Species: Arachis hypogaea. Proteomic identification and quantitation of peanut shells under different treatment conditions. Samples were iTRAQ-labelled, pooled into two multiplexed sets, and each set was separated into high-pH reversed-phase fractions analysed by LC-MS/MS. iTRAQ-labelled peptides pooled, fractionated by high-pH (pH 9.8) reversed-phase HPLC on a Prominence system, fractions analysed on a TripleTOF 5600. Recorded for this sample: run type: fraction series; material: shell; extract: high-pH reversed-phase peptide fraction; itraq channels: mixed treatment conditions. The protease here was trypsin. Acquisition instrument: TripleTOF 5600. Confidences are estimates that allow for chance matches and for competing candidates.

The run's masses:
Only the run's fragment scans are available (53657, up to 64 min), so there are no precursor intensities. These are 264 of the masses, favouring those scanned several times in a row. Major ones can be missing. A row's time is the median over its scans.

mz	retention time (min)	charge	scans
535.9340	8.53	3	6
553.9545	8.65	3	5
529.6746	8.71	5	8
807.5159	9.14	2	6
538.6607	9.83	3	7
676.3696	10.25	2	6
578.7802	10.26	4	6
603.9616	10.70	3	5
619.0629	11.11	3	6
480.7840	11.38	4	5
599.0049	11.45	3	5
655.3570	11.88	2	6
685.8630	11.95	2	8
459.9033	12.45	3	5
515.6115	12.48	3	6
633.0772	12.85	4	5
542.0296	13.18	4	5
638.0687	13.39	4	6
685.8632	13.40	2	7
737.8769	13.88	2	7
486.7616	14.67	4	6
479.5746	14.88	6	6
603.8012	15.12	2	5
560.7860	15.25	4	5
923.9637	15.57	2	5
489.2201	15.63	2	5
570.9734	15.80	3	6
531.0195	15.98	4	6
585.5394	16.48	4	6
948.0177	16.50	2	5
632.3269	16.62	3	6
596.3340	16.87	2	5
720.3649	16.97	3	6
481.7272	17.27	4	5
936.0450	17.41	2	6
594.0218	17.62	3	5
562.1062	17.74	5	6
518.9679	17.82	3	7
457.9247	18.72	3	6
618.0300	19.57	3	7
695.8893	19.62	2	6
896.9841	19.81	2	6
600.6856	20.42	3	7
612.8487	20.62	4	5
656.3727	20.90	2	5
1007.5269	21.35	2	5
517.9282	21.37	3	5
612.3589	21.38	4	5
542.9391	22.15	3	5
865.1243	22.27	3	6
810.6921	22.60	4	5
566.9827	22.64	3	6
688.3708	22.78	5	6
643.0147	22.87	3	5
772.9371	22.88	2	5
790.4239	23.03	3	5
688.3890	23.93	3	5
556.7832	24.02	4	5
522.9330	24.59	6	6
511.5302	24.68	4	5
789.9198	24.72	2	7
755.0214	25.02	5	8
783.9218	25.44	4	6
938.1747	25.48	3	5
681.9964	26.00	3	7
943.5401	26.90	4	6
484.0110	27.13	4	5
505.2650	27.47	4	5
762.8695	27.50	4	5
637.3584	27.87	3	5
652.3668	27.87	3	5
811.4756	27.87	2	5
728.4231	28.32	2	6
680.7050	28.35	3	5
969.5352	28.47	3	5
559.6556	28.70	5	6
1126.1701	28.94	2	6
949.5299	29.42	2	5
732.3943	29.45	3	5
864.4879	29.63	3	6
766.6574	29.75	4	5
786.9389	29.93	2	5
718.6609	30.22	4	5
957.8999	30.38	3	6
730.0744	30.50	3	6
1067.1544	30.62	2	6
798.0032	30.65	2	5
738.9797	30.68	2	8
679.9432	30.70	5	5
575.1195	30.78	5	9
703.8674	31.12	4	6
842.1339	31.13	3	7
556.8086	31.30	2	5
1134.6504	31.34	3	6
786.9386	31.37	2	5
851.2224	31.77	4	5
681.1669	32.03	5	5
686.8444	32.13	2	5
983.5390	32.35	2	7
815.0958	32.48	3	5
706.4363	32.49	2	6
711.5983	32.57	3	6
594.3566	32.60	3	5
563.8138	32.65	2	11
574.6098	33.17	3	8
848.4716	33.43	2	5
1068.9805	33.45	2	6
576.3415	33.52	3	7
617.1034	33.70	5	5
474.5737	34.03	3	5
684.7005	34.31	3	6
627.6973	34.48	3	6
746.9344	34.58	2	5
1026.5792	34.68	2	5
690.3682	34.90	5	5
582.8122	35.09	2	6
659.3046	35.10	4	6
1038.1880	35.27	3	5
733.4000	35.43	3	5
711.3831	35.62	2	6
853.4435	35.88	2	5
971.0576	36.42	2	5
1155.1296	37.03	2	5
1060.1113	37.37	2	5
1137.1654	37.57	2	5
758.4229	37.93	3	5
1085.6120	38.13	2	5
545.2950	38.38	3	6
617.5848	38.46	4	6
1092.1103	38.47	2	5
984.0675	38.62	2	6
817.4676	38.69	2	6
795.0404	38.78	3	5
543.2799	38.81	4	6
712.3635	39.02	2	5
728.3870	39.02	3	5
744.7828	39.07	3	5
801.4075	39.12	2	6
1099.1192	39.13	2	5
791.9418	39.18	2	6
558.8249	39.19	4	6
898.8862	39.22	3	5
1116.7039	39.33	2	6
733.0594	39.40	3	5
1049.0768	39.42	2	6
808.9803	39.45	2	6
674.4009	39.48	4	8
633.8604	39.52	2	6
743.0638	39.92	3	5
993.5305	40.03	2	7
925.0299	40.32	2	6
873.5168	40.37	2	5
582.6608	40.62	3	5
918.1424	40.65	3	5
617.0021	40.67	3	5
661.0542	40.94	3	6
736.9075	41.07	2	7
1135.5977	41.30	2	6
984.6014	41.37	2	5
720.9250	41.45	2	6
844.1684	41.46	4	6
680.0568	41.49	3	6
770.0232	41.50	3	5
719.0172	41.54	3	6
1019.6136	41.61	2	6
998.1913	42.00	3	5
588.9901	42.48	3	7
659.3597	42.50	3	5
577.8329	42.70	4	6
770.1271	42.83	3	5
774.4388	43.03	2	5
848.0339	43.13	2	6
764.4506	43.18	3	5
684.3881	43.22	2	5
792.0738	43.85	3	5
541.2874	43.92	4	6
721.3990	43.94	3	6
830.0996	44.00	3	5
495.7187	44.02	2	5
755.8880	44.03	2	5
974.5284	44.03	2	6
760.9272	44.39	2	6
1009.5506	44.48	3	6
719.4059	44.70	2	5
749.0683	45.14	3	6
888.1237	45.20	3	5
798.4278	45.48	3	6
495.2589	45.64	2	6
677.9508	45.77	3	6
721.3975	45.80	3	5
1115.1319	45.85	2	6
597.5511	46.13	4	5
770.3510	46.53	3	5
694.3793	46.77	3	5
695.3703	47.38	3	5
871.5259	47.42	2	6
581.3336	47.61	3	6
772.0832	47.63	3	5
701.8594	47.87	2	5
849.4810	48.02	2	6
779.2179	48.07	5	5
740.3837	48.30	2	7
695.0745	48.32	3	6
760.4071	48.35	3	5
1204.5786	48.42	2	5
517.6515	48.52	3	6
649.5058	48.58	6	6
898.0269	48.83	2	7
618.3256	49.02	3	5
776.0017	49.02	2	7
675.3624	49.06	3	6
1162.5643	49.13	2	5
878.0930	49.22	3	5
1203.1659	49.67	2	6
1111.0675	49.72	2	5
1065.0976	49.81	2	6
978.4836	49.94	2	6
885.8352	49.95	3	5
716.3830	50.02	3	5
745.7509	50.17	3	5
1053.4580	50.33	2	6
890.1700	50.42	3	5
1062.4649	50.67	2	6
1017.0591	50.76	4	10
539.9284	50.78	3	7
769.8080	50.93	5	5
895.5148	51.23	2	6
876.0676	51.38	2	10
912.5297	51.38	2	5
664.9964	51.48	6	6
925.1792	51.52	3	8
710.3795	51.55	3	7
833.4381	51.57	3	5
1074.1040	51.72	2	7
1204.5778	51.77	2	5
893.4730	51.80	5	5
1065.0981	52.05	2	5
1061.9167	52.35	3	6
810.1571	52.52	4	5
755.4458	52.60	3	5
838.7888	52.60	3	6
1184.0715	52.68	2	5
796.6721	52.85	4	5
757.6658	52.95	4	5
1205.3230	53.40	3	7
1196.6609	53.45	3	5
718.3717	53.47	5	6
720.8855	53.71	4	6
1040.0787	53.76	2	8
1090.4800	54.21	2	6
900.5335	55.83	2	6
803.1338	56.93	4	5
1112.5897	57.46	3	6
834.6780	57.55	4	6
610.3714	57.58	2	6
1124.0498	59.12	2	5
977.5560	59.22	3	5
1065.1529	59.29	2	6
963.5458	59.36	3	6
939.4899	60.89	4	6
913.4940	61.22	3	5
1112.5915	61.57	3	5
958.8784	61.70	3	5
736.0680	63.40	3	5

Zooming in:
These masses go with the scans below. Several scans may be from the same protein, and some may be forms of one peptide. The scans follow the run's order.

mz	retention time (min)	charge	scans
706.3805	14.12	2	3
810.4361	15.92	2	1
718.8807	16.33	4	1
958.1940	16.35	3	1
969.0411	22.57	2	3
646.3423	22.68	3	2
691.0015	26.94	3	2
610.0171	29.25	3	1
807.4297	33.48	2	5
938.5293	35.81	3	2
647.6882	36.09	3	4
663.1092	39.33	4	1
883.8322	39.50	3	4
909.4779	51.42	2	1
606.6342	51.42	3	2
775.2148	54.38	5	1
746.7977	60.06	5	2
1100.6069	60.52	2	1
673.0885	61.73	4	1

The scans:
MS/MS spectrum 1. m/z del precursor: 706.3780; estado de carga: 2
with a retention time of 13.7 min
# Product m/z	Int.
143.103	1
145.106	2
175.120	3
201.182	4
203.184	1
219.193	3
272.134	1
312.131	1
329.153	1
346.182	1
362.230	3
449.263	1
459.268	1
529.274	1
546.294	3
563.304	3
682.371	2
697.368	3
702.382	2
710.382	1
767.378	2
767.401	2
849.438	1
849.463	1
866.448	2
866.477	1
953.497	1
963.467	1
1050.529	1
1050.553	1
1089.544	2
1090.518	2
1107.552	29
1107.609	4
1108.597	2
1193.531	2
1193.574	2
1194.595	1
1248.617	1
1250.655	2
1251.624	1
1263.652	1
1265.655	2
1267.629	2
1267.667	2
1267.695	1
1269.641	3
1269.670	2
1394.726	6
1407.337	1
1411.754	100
Ranking:
1) [iTRAQ8plex]-GSNFGVSIGNR, probability 0.99
Peak labels: 175.12 [y1], 272.13 [y2-NH3], 329.15 [y3-NH3], 346.18 [y3], 362.23 [b1], 449.26 [b2], 459.27 [y4], 529.27 [y5-NH3], 546.29 [y5], 563.30 [b3], 697.37 [parent-H2O²⁺], 702.38 [y7], 710.38 [b4], 767.40 [b5], 849.44 [b6-NH3], 849.46 [y8], 866.48 [b6], 953.50 [b7], 1050.53 [y10], 1411.75 [parent]

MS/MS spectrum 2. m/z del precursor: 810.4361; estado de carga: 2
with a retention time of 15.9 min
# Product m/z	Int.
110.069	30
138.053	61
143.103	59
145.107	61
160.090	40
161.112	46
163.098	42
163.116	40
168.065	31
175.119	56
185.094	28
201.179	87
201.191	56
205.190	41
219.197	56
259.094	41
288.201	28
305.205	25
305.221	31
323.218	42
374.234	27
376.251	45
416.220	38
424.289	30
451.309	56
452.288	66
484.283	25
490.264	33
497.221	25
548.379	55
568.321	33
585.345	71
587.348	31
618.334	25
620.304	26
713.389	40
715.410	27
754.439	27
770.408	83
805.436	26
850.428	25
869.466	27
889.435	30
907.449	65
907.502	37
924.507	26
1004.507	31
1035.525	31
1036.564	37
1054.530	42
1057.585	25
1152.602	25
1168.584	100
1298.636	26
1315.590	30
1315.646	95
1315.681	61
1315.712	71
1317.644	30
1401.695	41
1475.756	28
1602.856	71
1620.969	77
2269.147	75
Ranking:
1) [iTRAQ8plex]-FNFHGQPAELR, probability 0.99
Peak labels: 110.07 [Imm-H], 175.12 [y1], 288.20 [y2], 424.29 [a1], 452.29 [b1], 585.35 [y5], 713.39 [b3], 770.41 [y7], 1035.53 [b6], 1054.53 [y9], 1168.58 [y10], 1315.65 [b9-NH3]

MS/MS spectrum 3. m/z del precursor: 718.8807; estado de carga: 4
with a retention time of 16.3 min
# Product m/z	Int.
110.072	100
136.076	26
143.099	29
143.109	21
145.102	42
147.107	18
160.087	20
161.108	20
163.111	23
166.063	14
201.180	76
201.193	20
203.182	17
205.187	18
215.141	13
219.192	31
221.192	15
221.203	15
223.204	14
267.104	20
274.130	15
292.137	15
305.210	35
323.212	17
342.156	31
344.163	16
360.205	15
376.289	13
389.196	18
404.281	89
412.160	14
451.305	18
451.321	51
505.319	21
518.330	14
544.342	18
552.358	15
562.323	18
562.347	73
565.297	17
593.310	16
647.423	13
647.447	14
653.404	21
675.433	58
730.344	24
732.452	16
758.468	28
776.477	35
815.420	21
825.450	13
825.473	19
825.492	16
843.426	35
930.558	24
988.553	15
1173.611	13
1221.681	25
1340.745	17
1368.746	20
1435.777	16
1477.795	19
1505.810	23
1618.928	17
Ranking:
1) [iTRAQ8plex]-VTGLTPGPHGFHLHEYGDTTK[iTRAQ8plex], probability 0.99
Peak labels: 110.07 [Imm-H], 136.08 [Imm-Y], 292.14 [int(GPH)], 305.21 [intact tag], 342.16 [int(HGF)], 376.29 [a1], 404.28 [b1], 451.32 [y1], 505.32 [b2], 544.34 [b3-H2O], 552.36 [y2], 562.35 [b3], 653.40 [y3], 675.43 [b4], 758.47 [b5-H2O], 776.48 [b5], 825.47 [y5], 930.56 [b7], 1221.68 [b10], 1368.75 [b11], 1505.81 [b12], 1618.93 [b13]

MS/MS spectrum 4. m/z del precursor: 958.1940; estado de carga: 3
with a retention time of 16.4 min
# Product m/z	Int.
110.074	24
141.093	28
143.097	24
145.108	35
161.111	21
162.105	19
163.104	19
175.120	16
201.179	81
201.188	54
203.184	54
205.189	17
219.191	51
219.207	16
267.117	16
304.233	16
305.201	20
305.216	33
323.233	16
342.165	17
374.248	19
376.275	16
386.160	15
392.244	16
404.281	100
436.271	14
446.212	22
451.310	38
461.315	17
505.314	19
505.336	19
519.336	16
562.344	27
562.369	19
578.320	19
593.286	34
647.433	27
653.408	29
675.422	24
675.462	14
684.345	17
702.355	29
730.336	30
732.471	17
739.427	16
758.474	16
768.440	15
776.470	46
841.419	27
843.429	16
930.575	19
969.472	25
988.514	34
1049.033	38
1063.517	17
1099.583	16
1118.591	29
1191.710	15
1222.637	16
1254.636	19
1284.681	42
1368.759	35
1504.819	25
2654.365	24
Same neutral mass as scan 3, in a different charge state and at about the same time. Recurring here: scan 3's b1, b3, b4, b5, b11, y1 and y3.
Ranking:
1) [iTRAQ8plex]-VTGLTPGPHGFHLHEYGDTTK[iTRAQ8plex], probability 0.99
Peak labels: 110.07 [Imm-H], 404.28 [b1], 446.21 [int(PGPHG)], 451.31 [y1], 505.34 [b2], 562.34 [b3], 647.43 [a4], 653.41 [y3], 675.42 [b4], 758.47 [b5-H2O], 768.44 [y4], 776.47 [b5], 988.51 [y6], 1049.03 [y16²⁺], 1254.64 [y8], 1368.76 [b11]

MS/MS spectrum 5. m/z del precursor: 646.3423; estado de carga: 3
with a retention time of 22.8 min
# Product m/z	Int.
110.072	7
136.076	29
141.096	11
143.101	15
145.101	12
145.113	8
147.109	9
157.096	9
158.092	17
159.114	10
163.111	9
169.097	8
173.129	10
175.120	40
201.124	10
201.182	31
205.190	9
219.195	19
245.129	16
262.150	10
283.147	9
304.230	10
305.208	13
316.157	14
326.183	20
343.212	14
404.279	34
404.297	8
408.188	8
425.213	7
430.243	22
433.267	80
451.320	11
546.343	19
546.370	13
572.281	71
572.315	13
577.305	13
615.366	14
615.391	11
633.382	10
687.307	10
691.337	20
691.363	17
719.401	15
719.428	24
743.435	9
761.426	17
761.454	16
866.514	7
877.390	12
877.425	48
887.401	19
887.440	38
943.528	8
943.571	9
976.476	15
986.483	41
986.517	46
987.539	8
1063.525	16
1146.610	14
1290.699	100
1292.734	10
Ranking:
1) [iTRAQ8plex]-QISQLSVGENFSPAR, probability 0.99
Peak labels: 158.09 [y1-NH3], 175.12 [y1], 326.18 [y3-NH3], 343.21 [y3], 430.24 [y4], 433.27 [b1], 577.31 [y5], 615.37 [b3-H2O], 633.38 [b3], 691.36 [y6], 743.44 [b4-H2O], 761.45 [b4], 877.43 [y8], 943.57 [b6-H2O], 976.48 [y9], 1063.53 [y10]

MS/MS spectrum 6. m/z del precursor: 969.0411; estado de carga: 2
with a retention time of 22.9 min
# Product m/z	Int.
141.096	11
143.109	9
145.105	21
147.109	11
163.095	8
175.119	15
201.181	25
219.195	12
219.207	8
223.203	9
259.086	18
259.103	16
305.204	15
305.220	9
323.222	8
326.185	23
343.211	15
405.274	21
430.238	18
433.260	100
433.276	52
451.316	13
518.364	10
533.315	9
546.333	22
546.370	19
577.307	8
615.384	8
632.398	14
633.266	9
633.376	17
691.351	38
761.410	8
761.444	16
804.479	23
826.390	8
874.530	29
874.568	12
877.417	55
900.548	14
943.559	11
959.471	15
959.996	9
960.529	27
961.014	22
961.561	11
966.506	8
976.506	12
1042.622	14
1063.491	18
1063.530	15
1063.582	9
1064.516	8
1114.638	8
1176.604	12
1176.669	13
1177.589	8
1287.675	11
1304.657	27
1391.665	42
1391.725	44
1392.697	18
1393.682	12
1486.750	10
The same neutral mass as scan 5, in a different charge state and at about the same time. Shared peaks include that scan's b4, y1, y3, y4, y5, y6, y8 and y10.
Ranking:
1) [iTRAQ8plex]-QISQLSVGENFSPAR, probability 0.99
Peak labels: 175.12 [y1], 326.19 [y3-NH3], 343.21 [y3], 405.27 [a1], 430.24 [y4], 433.28 [b1], 518.36 [a2], 577.31 [y5], 615.38 [b3-H2O], 633.38 [b3], 691.35 [y6], 761.44 [b4], 874.53 [b5], 877.42 [y8], 943.56 [b6-H2O], 959.47 [y9-NH3], 960.53 [parent-NH3²⁺], 961.56 [b6], 1042.62 [b7-H2O], 1063.53 [y10], 1176.60 [y11], 1304.66 [y12], 1391.67 [y13], 1486.75 [y14-H2O]

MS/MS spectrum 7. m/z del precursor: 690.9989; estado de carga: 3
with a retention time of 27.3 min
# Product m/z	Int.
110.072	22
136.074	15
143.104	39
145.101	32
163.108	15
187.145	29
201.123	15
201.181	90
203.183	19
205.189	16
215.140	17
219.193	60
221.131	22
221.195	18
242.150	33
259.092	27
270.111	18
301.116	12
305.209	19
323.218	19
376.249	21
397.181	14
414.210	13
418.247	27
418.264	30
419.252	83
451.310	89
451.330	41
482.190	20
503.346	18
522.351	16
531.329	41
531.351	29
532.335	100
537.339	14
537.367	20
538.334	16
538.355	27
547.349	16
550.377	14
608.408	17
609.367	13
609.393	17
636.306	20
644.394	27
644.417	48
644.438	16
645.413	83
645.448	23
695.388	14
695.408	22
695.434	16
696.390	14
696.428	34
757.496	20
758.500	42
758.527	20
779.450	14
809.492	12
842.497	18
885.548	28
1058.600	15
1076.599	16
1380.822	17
Ranking: unknown

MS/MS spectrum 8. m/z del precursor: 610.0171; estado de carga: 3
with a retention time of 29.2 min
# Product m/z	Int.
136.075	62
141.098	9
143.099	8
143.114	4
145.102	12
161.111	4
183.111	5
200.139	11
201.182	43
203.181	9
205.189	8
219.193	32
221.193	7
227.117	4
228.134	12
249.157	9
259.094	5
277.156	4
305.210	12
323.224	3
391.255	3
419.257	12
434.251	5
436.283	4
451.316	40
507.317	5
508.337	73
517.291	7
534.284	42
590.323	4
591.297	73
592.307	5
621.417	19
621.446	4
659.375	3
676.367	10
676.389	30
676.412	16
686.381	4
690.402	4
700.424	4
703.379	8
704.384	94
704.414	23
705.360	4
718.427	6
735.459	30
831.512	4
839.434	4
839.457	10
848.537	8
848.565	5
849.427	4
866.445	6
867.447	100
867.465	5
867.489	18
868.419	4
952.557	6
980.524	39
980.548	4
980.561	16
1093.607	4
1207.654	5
Ranking:
1) [iTRAQ8plex]-NDGIYIINLGK[iTRAQ8plex], probability 0.99
Peak labels: 136.08 [Imm-Y], 200.14 [int(IN-CO)], 228.13 [int(IN)], 305.21 [intact tag], 391.26 [a1], 419.26 [b1], 451.32 [y1], 508.34 [y2], 534.28 [b2], 591.30 [b3], 621.42 [y3], 676.39 [a4], 686.38 [b4-H2O], 704.38 [b4], 718.43 [y4-NH3], 735.46 [y4], 831.51 [y5-NH3], 848.54 [y5], 849.43 [b5-H2O], 867.45 [b5], 980.52 [b6], 1093.61 [b7], 1207.65 [b8]

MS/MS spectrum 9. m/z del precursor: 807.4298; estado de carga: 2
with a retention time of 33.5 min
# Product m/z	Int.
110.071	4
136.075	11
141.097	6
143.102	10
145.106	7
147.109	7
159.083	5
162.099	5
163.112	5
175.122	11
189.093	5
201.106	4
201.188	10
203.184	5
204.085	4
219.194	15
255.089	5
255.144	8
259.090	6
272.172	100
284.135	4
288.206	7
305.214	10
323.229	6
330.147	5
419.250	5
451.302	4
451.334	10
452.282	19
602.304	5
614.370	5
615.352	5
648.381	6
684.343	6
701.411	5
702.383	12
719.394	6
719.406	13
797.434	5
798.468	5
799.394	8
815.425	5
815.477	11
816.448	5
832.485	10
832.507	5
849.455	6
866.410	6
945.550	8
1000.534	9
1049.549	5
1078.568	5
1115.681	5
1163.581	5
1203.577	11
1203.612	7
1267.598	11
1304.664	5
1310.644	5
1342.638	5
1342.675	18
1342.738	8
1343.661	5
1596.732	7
Ranking:
1) [iTRAQ8plex]-FYSLPSLN[Deamidated]DPR, probability 0.50
Peak labels: 136.08 [Imm-Y], 175.12 [y1], 255.14 [y2-NH3], 272.17 [y2], 305.21 [intact tag], 452.28 [b1], 615.35 [b2], 684.34 [y6-H2O], 702.38 [b3], 797.43 [b4-H2O], 799.39 [y7], 1342.68 [b9]

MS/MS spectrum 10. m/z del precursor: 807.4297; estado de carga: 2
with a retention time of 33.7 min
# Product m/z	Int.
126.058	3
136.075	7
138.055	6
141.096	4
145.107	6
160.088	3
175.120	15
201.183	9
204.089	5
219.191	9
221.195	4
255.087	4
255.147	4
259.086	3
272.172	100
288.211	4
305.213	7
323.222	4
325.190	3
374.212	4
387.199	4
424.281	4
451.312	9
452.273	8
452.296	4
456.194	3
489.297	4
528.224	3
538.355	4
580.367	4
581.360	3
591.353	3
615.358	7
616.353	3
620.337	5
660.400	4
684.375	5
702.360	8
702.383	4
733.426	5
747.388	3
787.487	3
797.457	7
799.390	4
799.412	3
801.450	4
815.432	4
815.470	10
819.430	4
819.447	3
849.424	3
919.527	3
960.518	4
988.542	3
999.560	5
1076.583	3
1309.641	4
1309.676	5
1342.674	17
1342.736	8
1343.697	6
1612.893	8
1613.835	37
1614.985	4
Ranking:
1) [iTRAQ8plex]-FYSLPSLN[Deamidated]DPR, probability 0.90
Peak labels: 136.08 [Imm-Y], 175.12 [y1], 255.15 [y2-NH3], 272.17 [y2], 305.21 [intact tag], 387.20 [y3], 424.28 [a1], 452.27 [b1], 684.38 [b3-H2O], 702.38 [b3], 797.46 [b4-H2O], 799.39 [y7], 815.47 [b4], 999.56 [b6], 1342.67 [b9]

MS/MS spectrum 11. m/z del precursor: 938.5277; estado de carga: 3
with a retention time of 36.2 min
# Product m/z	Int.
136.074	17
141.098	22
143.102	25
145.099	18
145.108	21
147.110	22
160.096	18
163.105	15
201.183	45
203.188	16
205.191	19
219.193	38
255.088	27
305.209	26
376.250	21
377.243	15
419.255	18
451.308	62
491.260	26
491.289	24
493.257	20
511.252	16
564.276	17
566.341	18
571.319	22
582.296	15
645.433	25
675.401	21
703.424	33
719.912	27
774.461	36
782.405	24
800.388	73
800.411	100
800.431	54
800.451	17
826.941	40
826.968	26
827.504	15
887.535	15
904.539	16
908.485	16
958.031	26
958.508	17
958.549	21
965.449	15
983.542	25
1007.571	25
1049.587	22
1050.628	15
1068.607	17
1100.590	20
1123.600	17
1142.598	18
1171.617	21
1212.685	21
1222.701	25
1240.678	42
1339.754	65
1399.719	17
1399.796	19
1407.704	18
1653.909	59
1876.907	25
Ranking:
1) [iTRAQ8plex]-VRDHIESVVVVDYVVPPTQSASL, probability 0.90
Peak labels: 136.07 [Imm-Y], 305.21 [intact tag], 571.32 [b7²⁺], 675.40 [b3], 719.91 [b10²⁺], 782.41 [y8-H2O], 800.41 [y8], 826.97 [b12²⁺], 908.49 [b13²⁺], 958.03 [b14²⁺], 1007.57 [b15²⁺], 1123.60 [b7-H2O], 1222.70 [b8-H2O], 1240.68 [b8], 1339.75 [b9]

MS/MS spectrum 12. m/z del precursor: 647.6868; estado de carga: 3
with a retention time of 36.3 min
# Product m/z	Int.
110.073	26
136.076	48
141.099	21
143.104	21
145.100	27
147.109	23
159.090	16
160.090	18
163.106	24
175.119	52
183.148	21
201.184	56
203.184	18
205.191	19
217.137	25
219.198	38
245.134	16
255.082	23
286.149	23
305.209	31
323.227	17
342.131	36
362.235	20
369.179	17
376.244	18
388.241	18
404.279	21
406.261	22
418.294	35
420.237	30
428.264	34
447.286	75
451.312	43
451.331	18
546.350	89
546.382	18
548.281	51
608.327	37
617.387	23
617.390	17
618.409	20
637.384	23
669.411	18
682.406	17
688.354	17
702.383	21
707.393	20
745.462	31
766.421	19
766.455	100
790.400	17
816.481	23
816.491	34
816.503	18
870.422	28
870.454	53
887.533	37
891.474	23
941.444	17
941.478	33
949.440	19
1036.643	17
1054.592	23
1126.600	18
Ranking:
1) [iTRAQ8plex]-AAVAQAALAYQLYQR, probability 0.99
Peak labels: 136.08 [Imm-Y], 175.12 [y1], 286.15 [y2-NH3], 376.24 [b1], 447.29 [b2], 546.35 [b3], 617.39 [b4], 707.39 [y5], 745.46 [b5], 816.49 [b6], 870.45 [y6], 887.53 [b7], 941.48 [y7]

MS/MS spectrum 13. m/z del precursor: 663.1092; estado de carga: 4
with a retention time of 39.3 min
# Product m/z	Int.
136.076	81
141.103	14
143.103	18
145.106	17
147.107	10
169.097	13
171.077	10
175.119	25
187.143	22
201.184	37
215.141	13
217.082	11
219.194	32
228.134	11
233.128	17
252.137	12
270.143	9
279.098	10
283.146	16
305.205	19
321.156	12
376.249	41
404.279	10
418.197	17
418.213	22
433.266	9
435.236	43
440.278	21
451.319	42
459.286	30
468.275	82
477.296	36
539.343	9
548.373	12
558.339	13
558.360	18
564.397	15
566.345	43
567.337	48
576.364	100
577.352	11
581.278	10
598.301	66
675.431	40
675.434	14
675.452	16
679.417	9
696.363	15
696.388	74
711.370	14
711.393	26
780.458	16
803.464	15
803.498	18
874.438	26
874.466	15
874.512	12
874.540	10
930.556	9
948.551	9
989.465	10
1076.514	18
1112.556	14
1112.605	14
Ranking:
1) [iTRAQ8plex]-ATVVQASTIFYDTPATLDK[iTRAQ8plex], probability 0.99
Peak labels: 136.08 [Imm-Y], 270.14 [int(TPA)], 376.25 [b1], 451.32 [y1], 459.29 [b2-H2O], 477.30 [b2], 548.37 [a3], 558.36 [b3-H2O], 566.35 [y2], 576.36 [b3], 675.43 [b4], 803.50 [b5], 874.54 [b6], 930.56 [y6-H2O]
Looks chimeric with: [iTRAQ8plex]-YVELTSDYIYPYR (3+, m/z 662.67): 175.12 [y1], 435.24 [y3], 598.30 [y4], 696.39 [b3], 989.47 [y7]

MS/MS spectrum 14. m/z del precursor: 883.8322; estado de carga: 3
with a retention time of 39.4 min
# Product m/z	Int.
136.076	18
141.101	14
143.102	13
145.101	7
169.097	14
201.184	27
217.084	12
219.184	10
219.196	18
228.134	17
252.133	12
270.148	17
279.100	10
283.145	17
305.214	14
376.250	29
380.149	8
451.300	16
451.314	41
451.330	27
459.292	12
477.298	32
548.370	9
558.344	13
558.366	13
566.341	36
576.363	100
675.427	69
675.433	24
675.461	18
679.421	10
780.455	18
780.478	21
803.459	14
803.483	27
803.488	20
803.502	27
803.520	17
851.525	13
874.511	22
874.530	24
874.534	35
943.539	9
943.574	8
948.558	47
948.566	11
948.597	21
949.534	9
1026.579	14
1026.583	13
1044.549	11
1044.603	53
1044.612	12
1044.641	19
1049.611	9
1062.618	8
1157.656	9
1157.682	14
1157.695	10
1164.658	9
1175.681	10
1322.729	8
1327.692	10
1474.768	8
The same neutral mass as scan 13, at another charge and at about the same time. The peaks in common include scan 13's b1, b2, b3, b4, b5, b6, y1 and y2.
Ranking:
1) [iTRAQ8plex]-ATVVQASTIFYDTPATLDK[iTRAQ8plex], probability 0.99
Peak labels: 136.08 [Imm-Y], 141.10 [int(PA-CO)], 169.10 [int(PA)], 228.13 [int(VQ)], 305.21 [intact tag], 376.25 [b1], 451.31 [y1], 459.29 [b2-H2O], 477.30 [b2], 548.37 [a3], 558.37 [b3-H2O], 566.34 [y2], 576.36 [b3], 675.43 [b4], 679.42 [y3], 780.48 [y4], 803.49 [b5], 851.53 [y5], 874.53 [b6], 943.54 [b7-H2O], 948.57 [y6], 1044.60 [b8-H2O], 1049.61 [y7], 1062.62 [b8], 1157.68 [b9-H2O], 1164.66 [y8], 1175.68 [b9], 1327.69 [y9], 1474.77 [y10]

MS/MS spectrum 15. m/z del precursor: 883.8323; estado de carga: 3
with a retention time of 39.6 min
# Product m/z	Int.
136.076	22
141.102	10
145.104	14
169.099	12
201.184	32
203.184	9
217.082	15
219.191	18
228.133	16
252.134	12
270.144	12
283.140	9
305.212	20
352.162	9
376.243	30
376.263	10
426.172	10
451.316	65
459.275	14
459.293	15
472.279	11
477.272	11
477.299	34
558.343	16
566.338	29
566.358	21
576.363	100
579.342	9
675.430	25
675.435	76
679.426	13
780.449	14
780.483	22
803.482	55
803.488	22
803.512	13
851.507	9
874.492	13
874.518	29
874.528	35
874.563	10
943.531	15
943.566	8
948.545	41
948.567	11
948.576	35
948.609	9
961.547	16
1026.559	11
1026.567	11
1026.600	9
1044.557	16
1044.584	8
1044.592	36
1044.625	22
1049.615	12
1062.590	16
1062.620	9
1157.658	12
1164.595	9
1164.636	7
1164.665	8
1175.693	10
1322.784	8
The same precursor as scan 14 and at about the same time. The peaks in common include scan 14's y1, y2, y3, y4, y5, y6, y7 and y8.
Ranking:
1) [iTRAQ8plex]-ATVVQASTIFYDTPATLDK[iTRAQ8plex], probability 0.99
Peak labels: 136.08 [Imm-Y], 217.08 [int(DT)], 228.13 [int(VQ)], 252.13 [int(TPA-H2O)], 270.14 [int(TPA)], 305.21 [intact tag], 376.24 [b1], 451.32 [y1], 459.29 [b2-H2O], 477.30 [b2], 566.34 [y2], 576.36 [b3], 675.44 [b4], 679.43 [y3], 780.48 [y4], 803.49 [b5], 851.51 [y5], 874.53 [b6], 943.57 [b7-H2O], 948.57 [y6], 961.55 [b7], 1044.59 [b8-H2O], 1049.62 [y7], 1062.62 [b8], 1164.64 [y8], 1175.69 [b9], 1322.78 [b10]

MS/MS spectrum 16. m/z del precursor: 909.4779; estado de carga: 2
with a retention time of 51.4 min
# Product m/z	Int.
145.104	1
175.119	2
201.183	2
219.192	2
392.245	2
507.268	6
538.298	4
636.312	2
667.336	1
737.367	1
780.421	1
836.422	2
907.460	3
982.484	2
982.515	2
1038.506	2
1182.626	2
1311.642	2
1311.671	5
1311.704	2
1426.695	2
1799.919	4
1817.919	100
Ranking:
1) [iTRAQ8plex]-SDETVAMIESYLR, probability 0.99
Peak labels: 175.12 [y1], 392.25 [b1], 507.27 [b2], 538.30 [y4], 636.31 [b3], 667.34 [y5], 737.37 [b4], 780.42 [y6], 836.42 [b5], 907.46 [b6], 982.52 [y8], 1038.51 [b7], 1182.63 [y10], 1311.67 [y11], 1426.70 [y12], 1817.92 [parent]

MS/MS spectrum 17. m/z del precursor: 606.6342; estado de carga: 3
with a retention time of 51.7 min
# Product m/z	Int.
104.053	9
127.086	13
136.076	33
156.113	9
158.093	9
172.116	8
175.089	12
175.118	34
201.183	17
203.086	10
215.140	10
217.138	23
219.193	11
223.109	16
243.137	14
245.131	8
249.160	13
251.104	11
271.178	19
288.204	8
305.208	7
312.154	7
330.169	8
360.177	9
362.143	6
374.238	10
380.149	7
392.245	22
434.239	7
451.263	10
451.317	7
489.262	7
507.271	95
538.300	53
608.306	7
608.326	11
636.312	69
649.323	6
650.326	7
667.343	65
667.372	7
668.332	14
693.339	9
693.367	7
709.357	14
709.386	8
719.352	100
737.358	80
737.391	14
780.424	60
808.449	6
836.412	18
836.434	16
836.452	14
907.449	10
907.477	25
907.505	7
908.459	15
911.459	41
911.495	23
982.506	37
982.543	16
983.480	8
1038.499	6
Same neutral mass as scan 16, in a different charge state and at about the same time. Shared peaks include scan 16's b5, b6, b7, y1, y4, y5, y6 and y8.
Ranking:
1) [iTRAQ8plex]-SDETVAMIESYLR, probability 0.99
Peak labels: 104.05 [Imm-M], 136.08 [Imm-Y], 158.09 [y1-NH3], 175.09 [int(AM-CO)], 175.12 [y1], 203.09 [int(AM)], 217.14 [int(MI-CO)], 223.11 [int(SY-CO)], 245.13 [int(MI)], 251.10 [int(SY)], 271.18 [y2-NH3], 288.20 [y2], 392.25 [b1], 434.24 [y3-NH3], 451.26 [y3], 489.26 [b2-H2O], 507.27 [b2], 538.30 [y4], 608.33 [a3], 636.31 [b3], 649.32 [y5-H2O], 650.33 [y5-NH3], 667.34 [y5], 719.35 [b4-H2O], 737.36 [b4], 780.42 [y6], 836.43 [b5], 907.48 [b6], 911.46 [y7], 982.51 [y8], 1038.50 [b7]

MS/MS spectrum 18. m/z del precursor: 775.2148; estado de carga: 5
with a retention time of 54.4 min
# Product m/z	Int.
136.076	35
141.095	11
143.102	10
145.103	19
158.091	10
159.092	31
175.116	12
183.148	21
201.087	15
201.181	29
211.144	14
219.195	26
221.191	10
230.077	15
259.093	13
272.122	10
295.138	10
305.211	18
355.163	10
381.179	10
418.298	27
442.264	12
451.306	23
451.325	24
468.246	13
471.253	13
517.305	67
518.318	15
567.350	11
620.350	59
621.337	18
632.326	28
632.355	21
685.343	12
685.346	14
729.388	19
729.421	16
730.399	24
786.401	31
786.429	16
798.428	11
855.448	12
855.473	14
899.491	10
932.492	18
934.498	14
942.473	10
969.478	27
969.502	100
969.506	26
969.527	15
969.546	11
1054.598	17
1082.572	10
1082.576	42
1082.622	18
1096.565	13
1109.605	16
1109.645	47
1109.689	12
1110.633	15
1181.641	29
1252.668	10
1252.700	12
Ranking:
1) [iTRAQ8plex]-HAGDLGNIVANADGVAEATIVDNQIPLIGPN[Deamidated]SVVGR, probability 0.90
Peak labels: 158.09 [y1-NH3], 175.12 [y1], 272.12 [int(DGV)], 305.21 [intact tag], 442.26 [b1], 517.31 [y5], 632.33 [y6], 685.35 [b4], 729.39 [y7], 786.40 [y8], 798.43 [b5], 855.47 [b6], 899.49 [y9], 969.51 [b7], 1082.57 [y21²⁺], 1082.58 [b8], 1109.65 [y11], 1181.64 [b9], 1252.70 [b10]

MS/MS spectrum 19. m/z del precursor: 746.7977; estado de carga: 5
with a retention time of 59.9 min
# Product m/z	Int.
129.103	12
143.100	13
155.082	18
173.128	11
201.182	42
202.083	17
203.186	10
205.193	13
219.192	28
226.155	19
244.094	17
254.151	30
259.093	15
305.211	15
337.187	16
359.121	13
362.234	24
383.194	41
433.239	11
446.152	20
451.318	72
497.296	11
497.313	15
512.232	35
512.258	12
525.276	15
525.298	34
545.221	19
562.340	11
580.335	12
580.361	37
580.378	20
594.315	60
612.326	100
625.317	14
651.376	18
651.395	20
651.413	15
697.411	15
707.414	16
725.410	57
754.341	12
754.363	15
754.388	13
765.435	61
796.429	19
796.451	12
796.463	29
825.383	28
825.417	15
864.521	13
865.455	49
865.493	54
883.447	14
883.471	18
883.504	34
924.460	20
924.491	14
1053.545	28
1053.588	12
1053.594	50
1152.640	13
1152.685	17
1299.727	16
Ranking:
1) [iTRAQ8plex]-GYSIASLGVFPGVEELEAVVSNEDVVNAEK[iTRAQ8plex], probability 0.99
Peak labels: 254.15 [int(PGV)], 305.21 [intact tag], 359.12 [int(NED)], 362.23 [b1], 383.19 [int(PGVE)], 446.15 [int(SNED)], 451.32 [y1], 497.30 [a2], 512.23 [int(PGVEE)], 525.30 [b2], 562.34 [y2-H2O], 580.36 [y2], 594.32 [b3-H2O], 612.33 [b3], 625.32 [int(PGVEEL)], 651.40 [y3], 707.41 [b4-H2O], 725.41 [b4], 754.39 [y11²⁺], 765.44 [y4], 796.45 [b5], 864.52 [y5], 883.47 [b6], 1053.59 [b8], 1152.64 [b9], 1299.73 [b10]

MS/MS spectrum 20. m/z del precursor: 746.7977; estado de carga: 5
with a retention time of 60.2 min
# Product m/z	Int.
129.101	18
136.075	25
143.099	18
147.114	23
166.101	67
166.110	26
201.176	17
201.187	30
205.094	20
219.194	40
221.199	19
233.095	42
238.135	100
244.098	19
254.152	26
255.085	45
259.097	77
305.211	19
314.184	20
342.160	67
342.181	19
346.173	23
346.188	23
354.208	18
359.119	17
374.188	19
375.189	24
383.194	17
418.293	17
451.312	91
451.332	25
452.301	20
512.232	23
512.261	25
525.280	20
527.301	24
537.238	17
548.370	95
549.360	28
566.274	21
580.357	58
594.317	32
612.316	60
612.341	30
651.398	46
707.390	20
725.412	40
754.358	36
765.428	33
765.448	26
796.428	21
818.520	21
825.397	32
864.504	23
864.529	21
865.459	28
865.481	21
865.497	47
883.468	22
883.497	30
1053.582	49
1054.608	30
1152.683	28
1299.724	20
The same precursor as scan 19 and at about the same time. Recurring here: that scan's b4, b8, b10, y1, y2, y3, y4 and y5.
Ranking:
1) [iTRAQ8plex]-GYSIASLGVFPGVEELEAVVSNEDVVNAEK[iTRAQ8plex], probability 0.90
Peak labels: 136.08 [Imm-Y], 254.15 [int(PGV)], 305.21 [intact tag], 359.12 [int(NED)], 383.19 [int(PGVE)], 451.31 [y1], 512.23 [int(PGVEE)], 580.36 [y2], 594.32 [b3-H2O], 612.34 [b3], 651.40 [y3], 707.39 [b4-H2O], 725.41 [b4], 765.45 [y4], 864.50 [y5], 865.48 [b6-H2O], 883.50 [b6], 1053.58 [b8], 1299.72 [b10]

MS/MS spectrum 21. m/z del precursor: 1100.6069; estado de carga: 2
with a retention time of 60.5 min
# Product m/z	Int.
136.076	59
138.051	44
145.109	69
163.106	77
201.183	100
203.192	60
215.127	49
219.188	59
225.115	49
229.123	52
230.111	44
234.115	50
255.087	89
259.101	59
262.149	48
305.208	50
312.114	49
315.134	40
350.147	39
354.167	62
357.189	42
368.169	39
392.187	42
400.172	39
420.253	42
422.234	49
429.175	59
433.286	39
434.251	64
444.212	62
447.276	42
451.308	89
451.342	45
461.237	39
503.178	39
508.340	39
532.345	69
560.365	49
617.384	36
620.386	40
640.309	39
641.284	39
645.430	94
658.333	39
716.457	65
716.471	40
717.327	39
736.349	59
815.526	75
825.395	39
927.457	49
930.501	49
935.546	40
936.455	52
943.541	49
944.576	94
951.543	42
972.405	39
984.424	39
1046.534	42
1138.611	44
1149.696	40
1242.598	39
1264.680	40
Ranking:
1) [iTRAQ8plex]-LGGLLGEGC[Carbamidomethyl]QRRHSLSR, probability 0.30
2) [iTRAQ8plex]-LGGLIGEGC[Carbamidomethyl]QRRHSLSR, probability 0.30
The sequence fits with Ile and with Leu.
Peak labels (best match): 262.15 [y2], 532.35 [b3], 645.43 [b4], 815.53 [b6], 944.58 [b7]

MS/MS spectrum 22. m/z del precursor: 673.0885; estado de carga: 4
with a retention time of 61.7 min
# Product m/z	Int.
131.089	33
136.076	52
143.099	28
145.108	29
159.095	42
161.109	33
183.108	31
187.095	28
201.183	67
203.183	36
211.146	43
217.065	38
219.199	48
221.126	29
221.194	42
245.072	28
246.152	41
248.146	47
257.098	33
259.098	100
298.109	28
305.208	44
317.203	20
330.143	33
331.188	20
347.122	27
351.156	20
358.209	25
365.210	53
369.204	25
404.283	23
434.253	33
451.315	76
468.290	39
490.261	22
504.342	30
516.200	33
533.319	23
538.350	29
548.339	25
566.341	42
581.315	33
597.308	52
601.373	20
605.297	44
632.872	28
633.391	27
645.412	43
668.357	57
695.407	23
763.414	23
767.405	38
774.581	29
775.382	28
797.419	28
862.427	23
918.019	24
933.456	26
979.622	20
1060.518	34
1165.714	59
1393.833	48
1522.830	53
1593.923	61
Ranking:
1) [iTRAQ8plex]-YEAVIDAYLDGLEASGLN[Deamidated]DLSR, probability 0.80
Peak labels: 136.08 [Imm-Y], 358.21 [y3-NH3], 490.26 [y4], 597.31 [b2], 605.30 [y5], 668.36 [b3], 775.38 [y7], 862.43 [y8], 933.46 [y9]

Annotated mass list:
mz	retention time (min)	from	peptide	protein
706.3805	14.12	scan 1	[iTRAQ8plex]-GSNFGVSIGNR	3-cyanoalanine hydratase (A0A445A437)
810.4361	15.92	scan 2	[iTRAQ8plex]-FNFHGQPAELR	Aconitate hydratase (A0A445E1C3)
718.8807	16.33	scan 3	[iTRAQ8plex]-VTGLTPGPHGFHLHEYGDTTK[iTRAQ8plex]	Superoxide dismutase [Cu-Zn] (A0A445BW45)
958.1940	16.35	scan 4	[iTRAQ8plex]-VTGLTPGPHGFHLHEYGDTTK[iTRAQ8plex]	Superoxide dismutase [Cu-Zn] (A0A445BW45)
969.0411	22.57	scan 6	[iTRAQ8plex]-QISQLSVGENFSPAR	Stress-response A/B barrel domain-containing protein (A0A445EPH2)
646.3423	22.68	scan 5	[iTRAQ8plex]-QISQLSVGENFSPAR	Stress-response A/B barrel domain-containing protein (A0A445EPH2)
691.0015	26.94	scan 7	not assigned	-
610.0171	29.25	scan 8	[iTRAQ8plex]-NDGIYIINLGK[iTRAQ8plex]	Small ribosomal subunit protein uS2 (A0A445BC00)
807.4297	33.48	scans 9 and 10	[iTRAQ8plex]-FYSLPSLN[Deamidated]DPR	Aconitate hydratase (A0A445E1C3)
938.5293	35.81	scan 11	[iTRAQ8plex]-VRDHIESVVVVDYVVPPTQSASL	Stress-response A/B barrel domain-containing protein (A0A445EPH2)
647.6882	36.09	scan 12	[iTRAQ8plex]-AAVAQAALAYQLYQR	Uncharacterized protein (A0A445D9V9)
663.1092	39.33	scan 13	[iTRAQ8plex]-ATVVQASTIFYDTPATLDK[iTRAQ8plex]	3-cyanoalanine hydratase (A0A445A437)
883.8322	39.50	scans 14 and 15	[iTRAQ8plex]-ATVVQASTIFYDTPATLDK[iTRAQ8plex]	3-cyanoalanine hydratase (A0A445A437)
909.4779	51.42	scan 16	[iTRAQ8plex]-SDETVAMIESYLR	Aconitate hydratase (A0A445E1C3)
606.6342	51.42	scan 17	[iTRAQ8plex]-SDETVAMIESYLR	Aconitate hydratase (A0A445E1C3)
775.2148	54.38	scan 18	[iTRAQ8plex]-HAGDLGNIVANADGVAEATIVDNQIPLIGPN[Deamidated]SVVGR	Superoxide dismutase [Cu-Zn] (A0A445BW45)
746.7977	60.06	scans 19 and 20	[iTRAQ8plex]-GYSIASLGVFPGVEELEAVVSNEDVVNAEK[iTRAQ8plex]	Stress-response A/B barrel domain-containing protein (A0A445EPH2)
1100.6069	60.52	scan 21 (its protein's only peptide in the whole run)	[iTRAQ8plex]-LGGLLGEGC[Carbamidomethyl]QRRHSLSR (only a guess)	Uncharacterized protein (A0A445E1G2), if the peptide is right (rests on one peptide)
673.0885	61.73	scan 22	[iTRAQ8plex]-YEAVIDAYLDGLEASGLN[Deamidated]DLSR (uncertain)	Uncharacterized protein (A0A445D9V9), if the peptide is right

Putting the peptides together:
- Scans 1, 13, 14 and 15: 2 peptides of 3-cyanoalanine hydratase (Ahy_B03g066445, A0A445A437). These scans cover residues 33-51 and 80-90 of its 352 residues.
- Scans 2, 10, 16 and 17: 3 peptides of Aconitate hydratase (Ahy_A03g015651, A0A445E1C3). These scans cover residues 113-123, 418-430 and 507-517 of its 986 residues. Scan 9 may belong here too.
- Scans 3, 4 and 18: 2 peptides of Superoxide dismutase [Cu-Zn] (Ahy_A08g039384, A0A445BW45). These scans cover residues 72-92 and 117-152 of its 191 residues.
- Scans 5, 6, 11, 19 and 20: 3 peptides of Stress-response A/B barrel domain-containing protein (Ahy_A01g001696, A0A445EPH2). These scans cover residues 196-210, 213-242 and 245-267 of its 267 residues.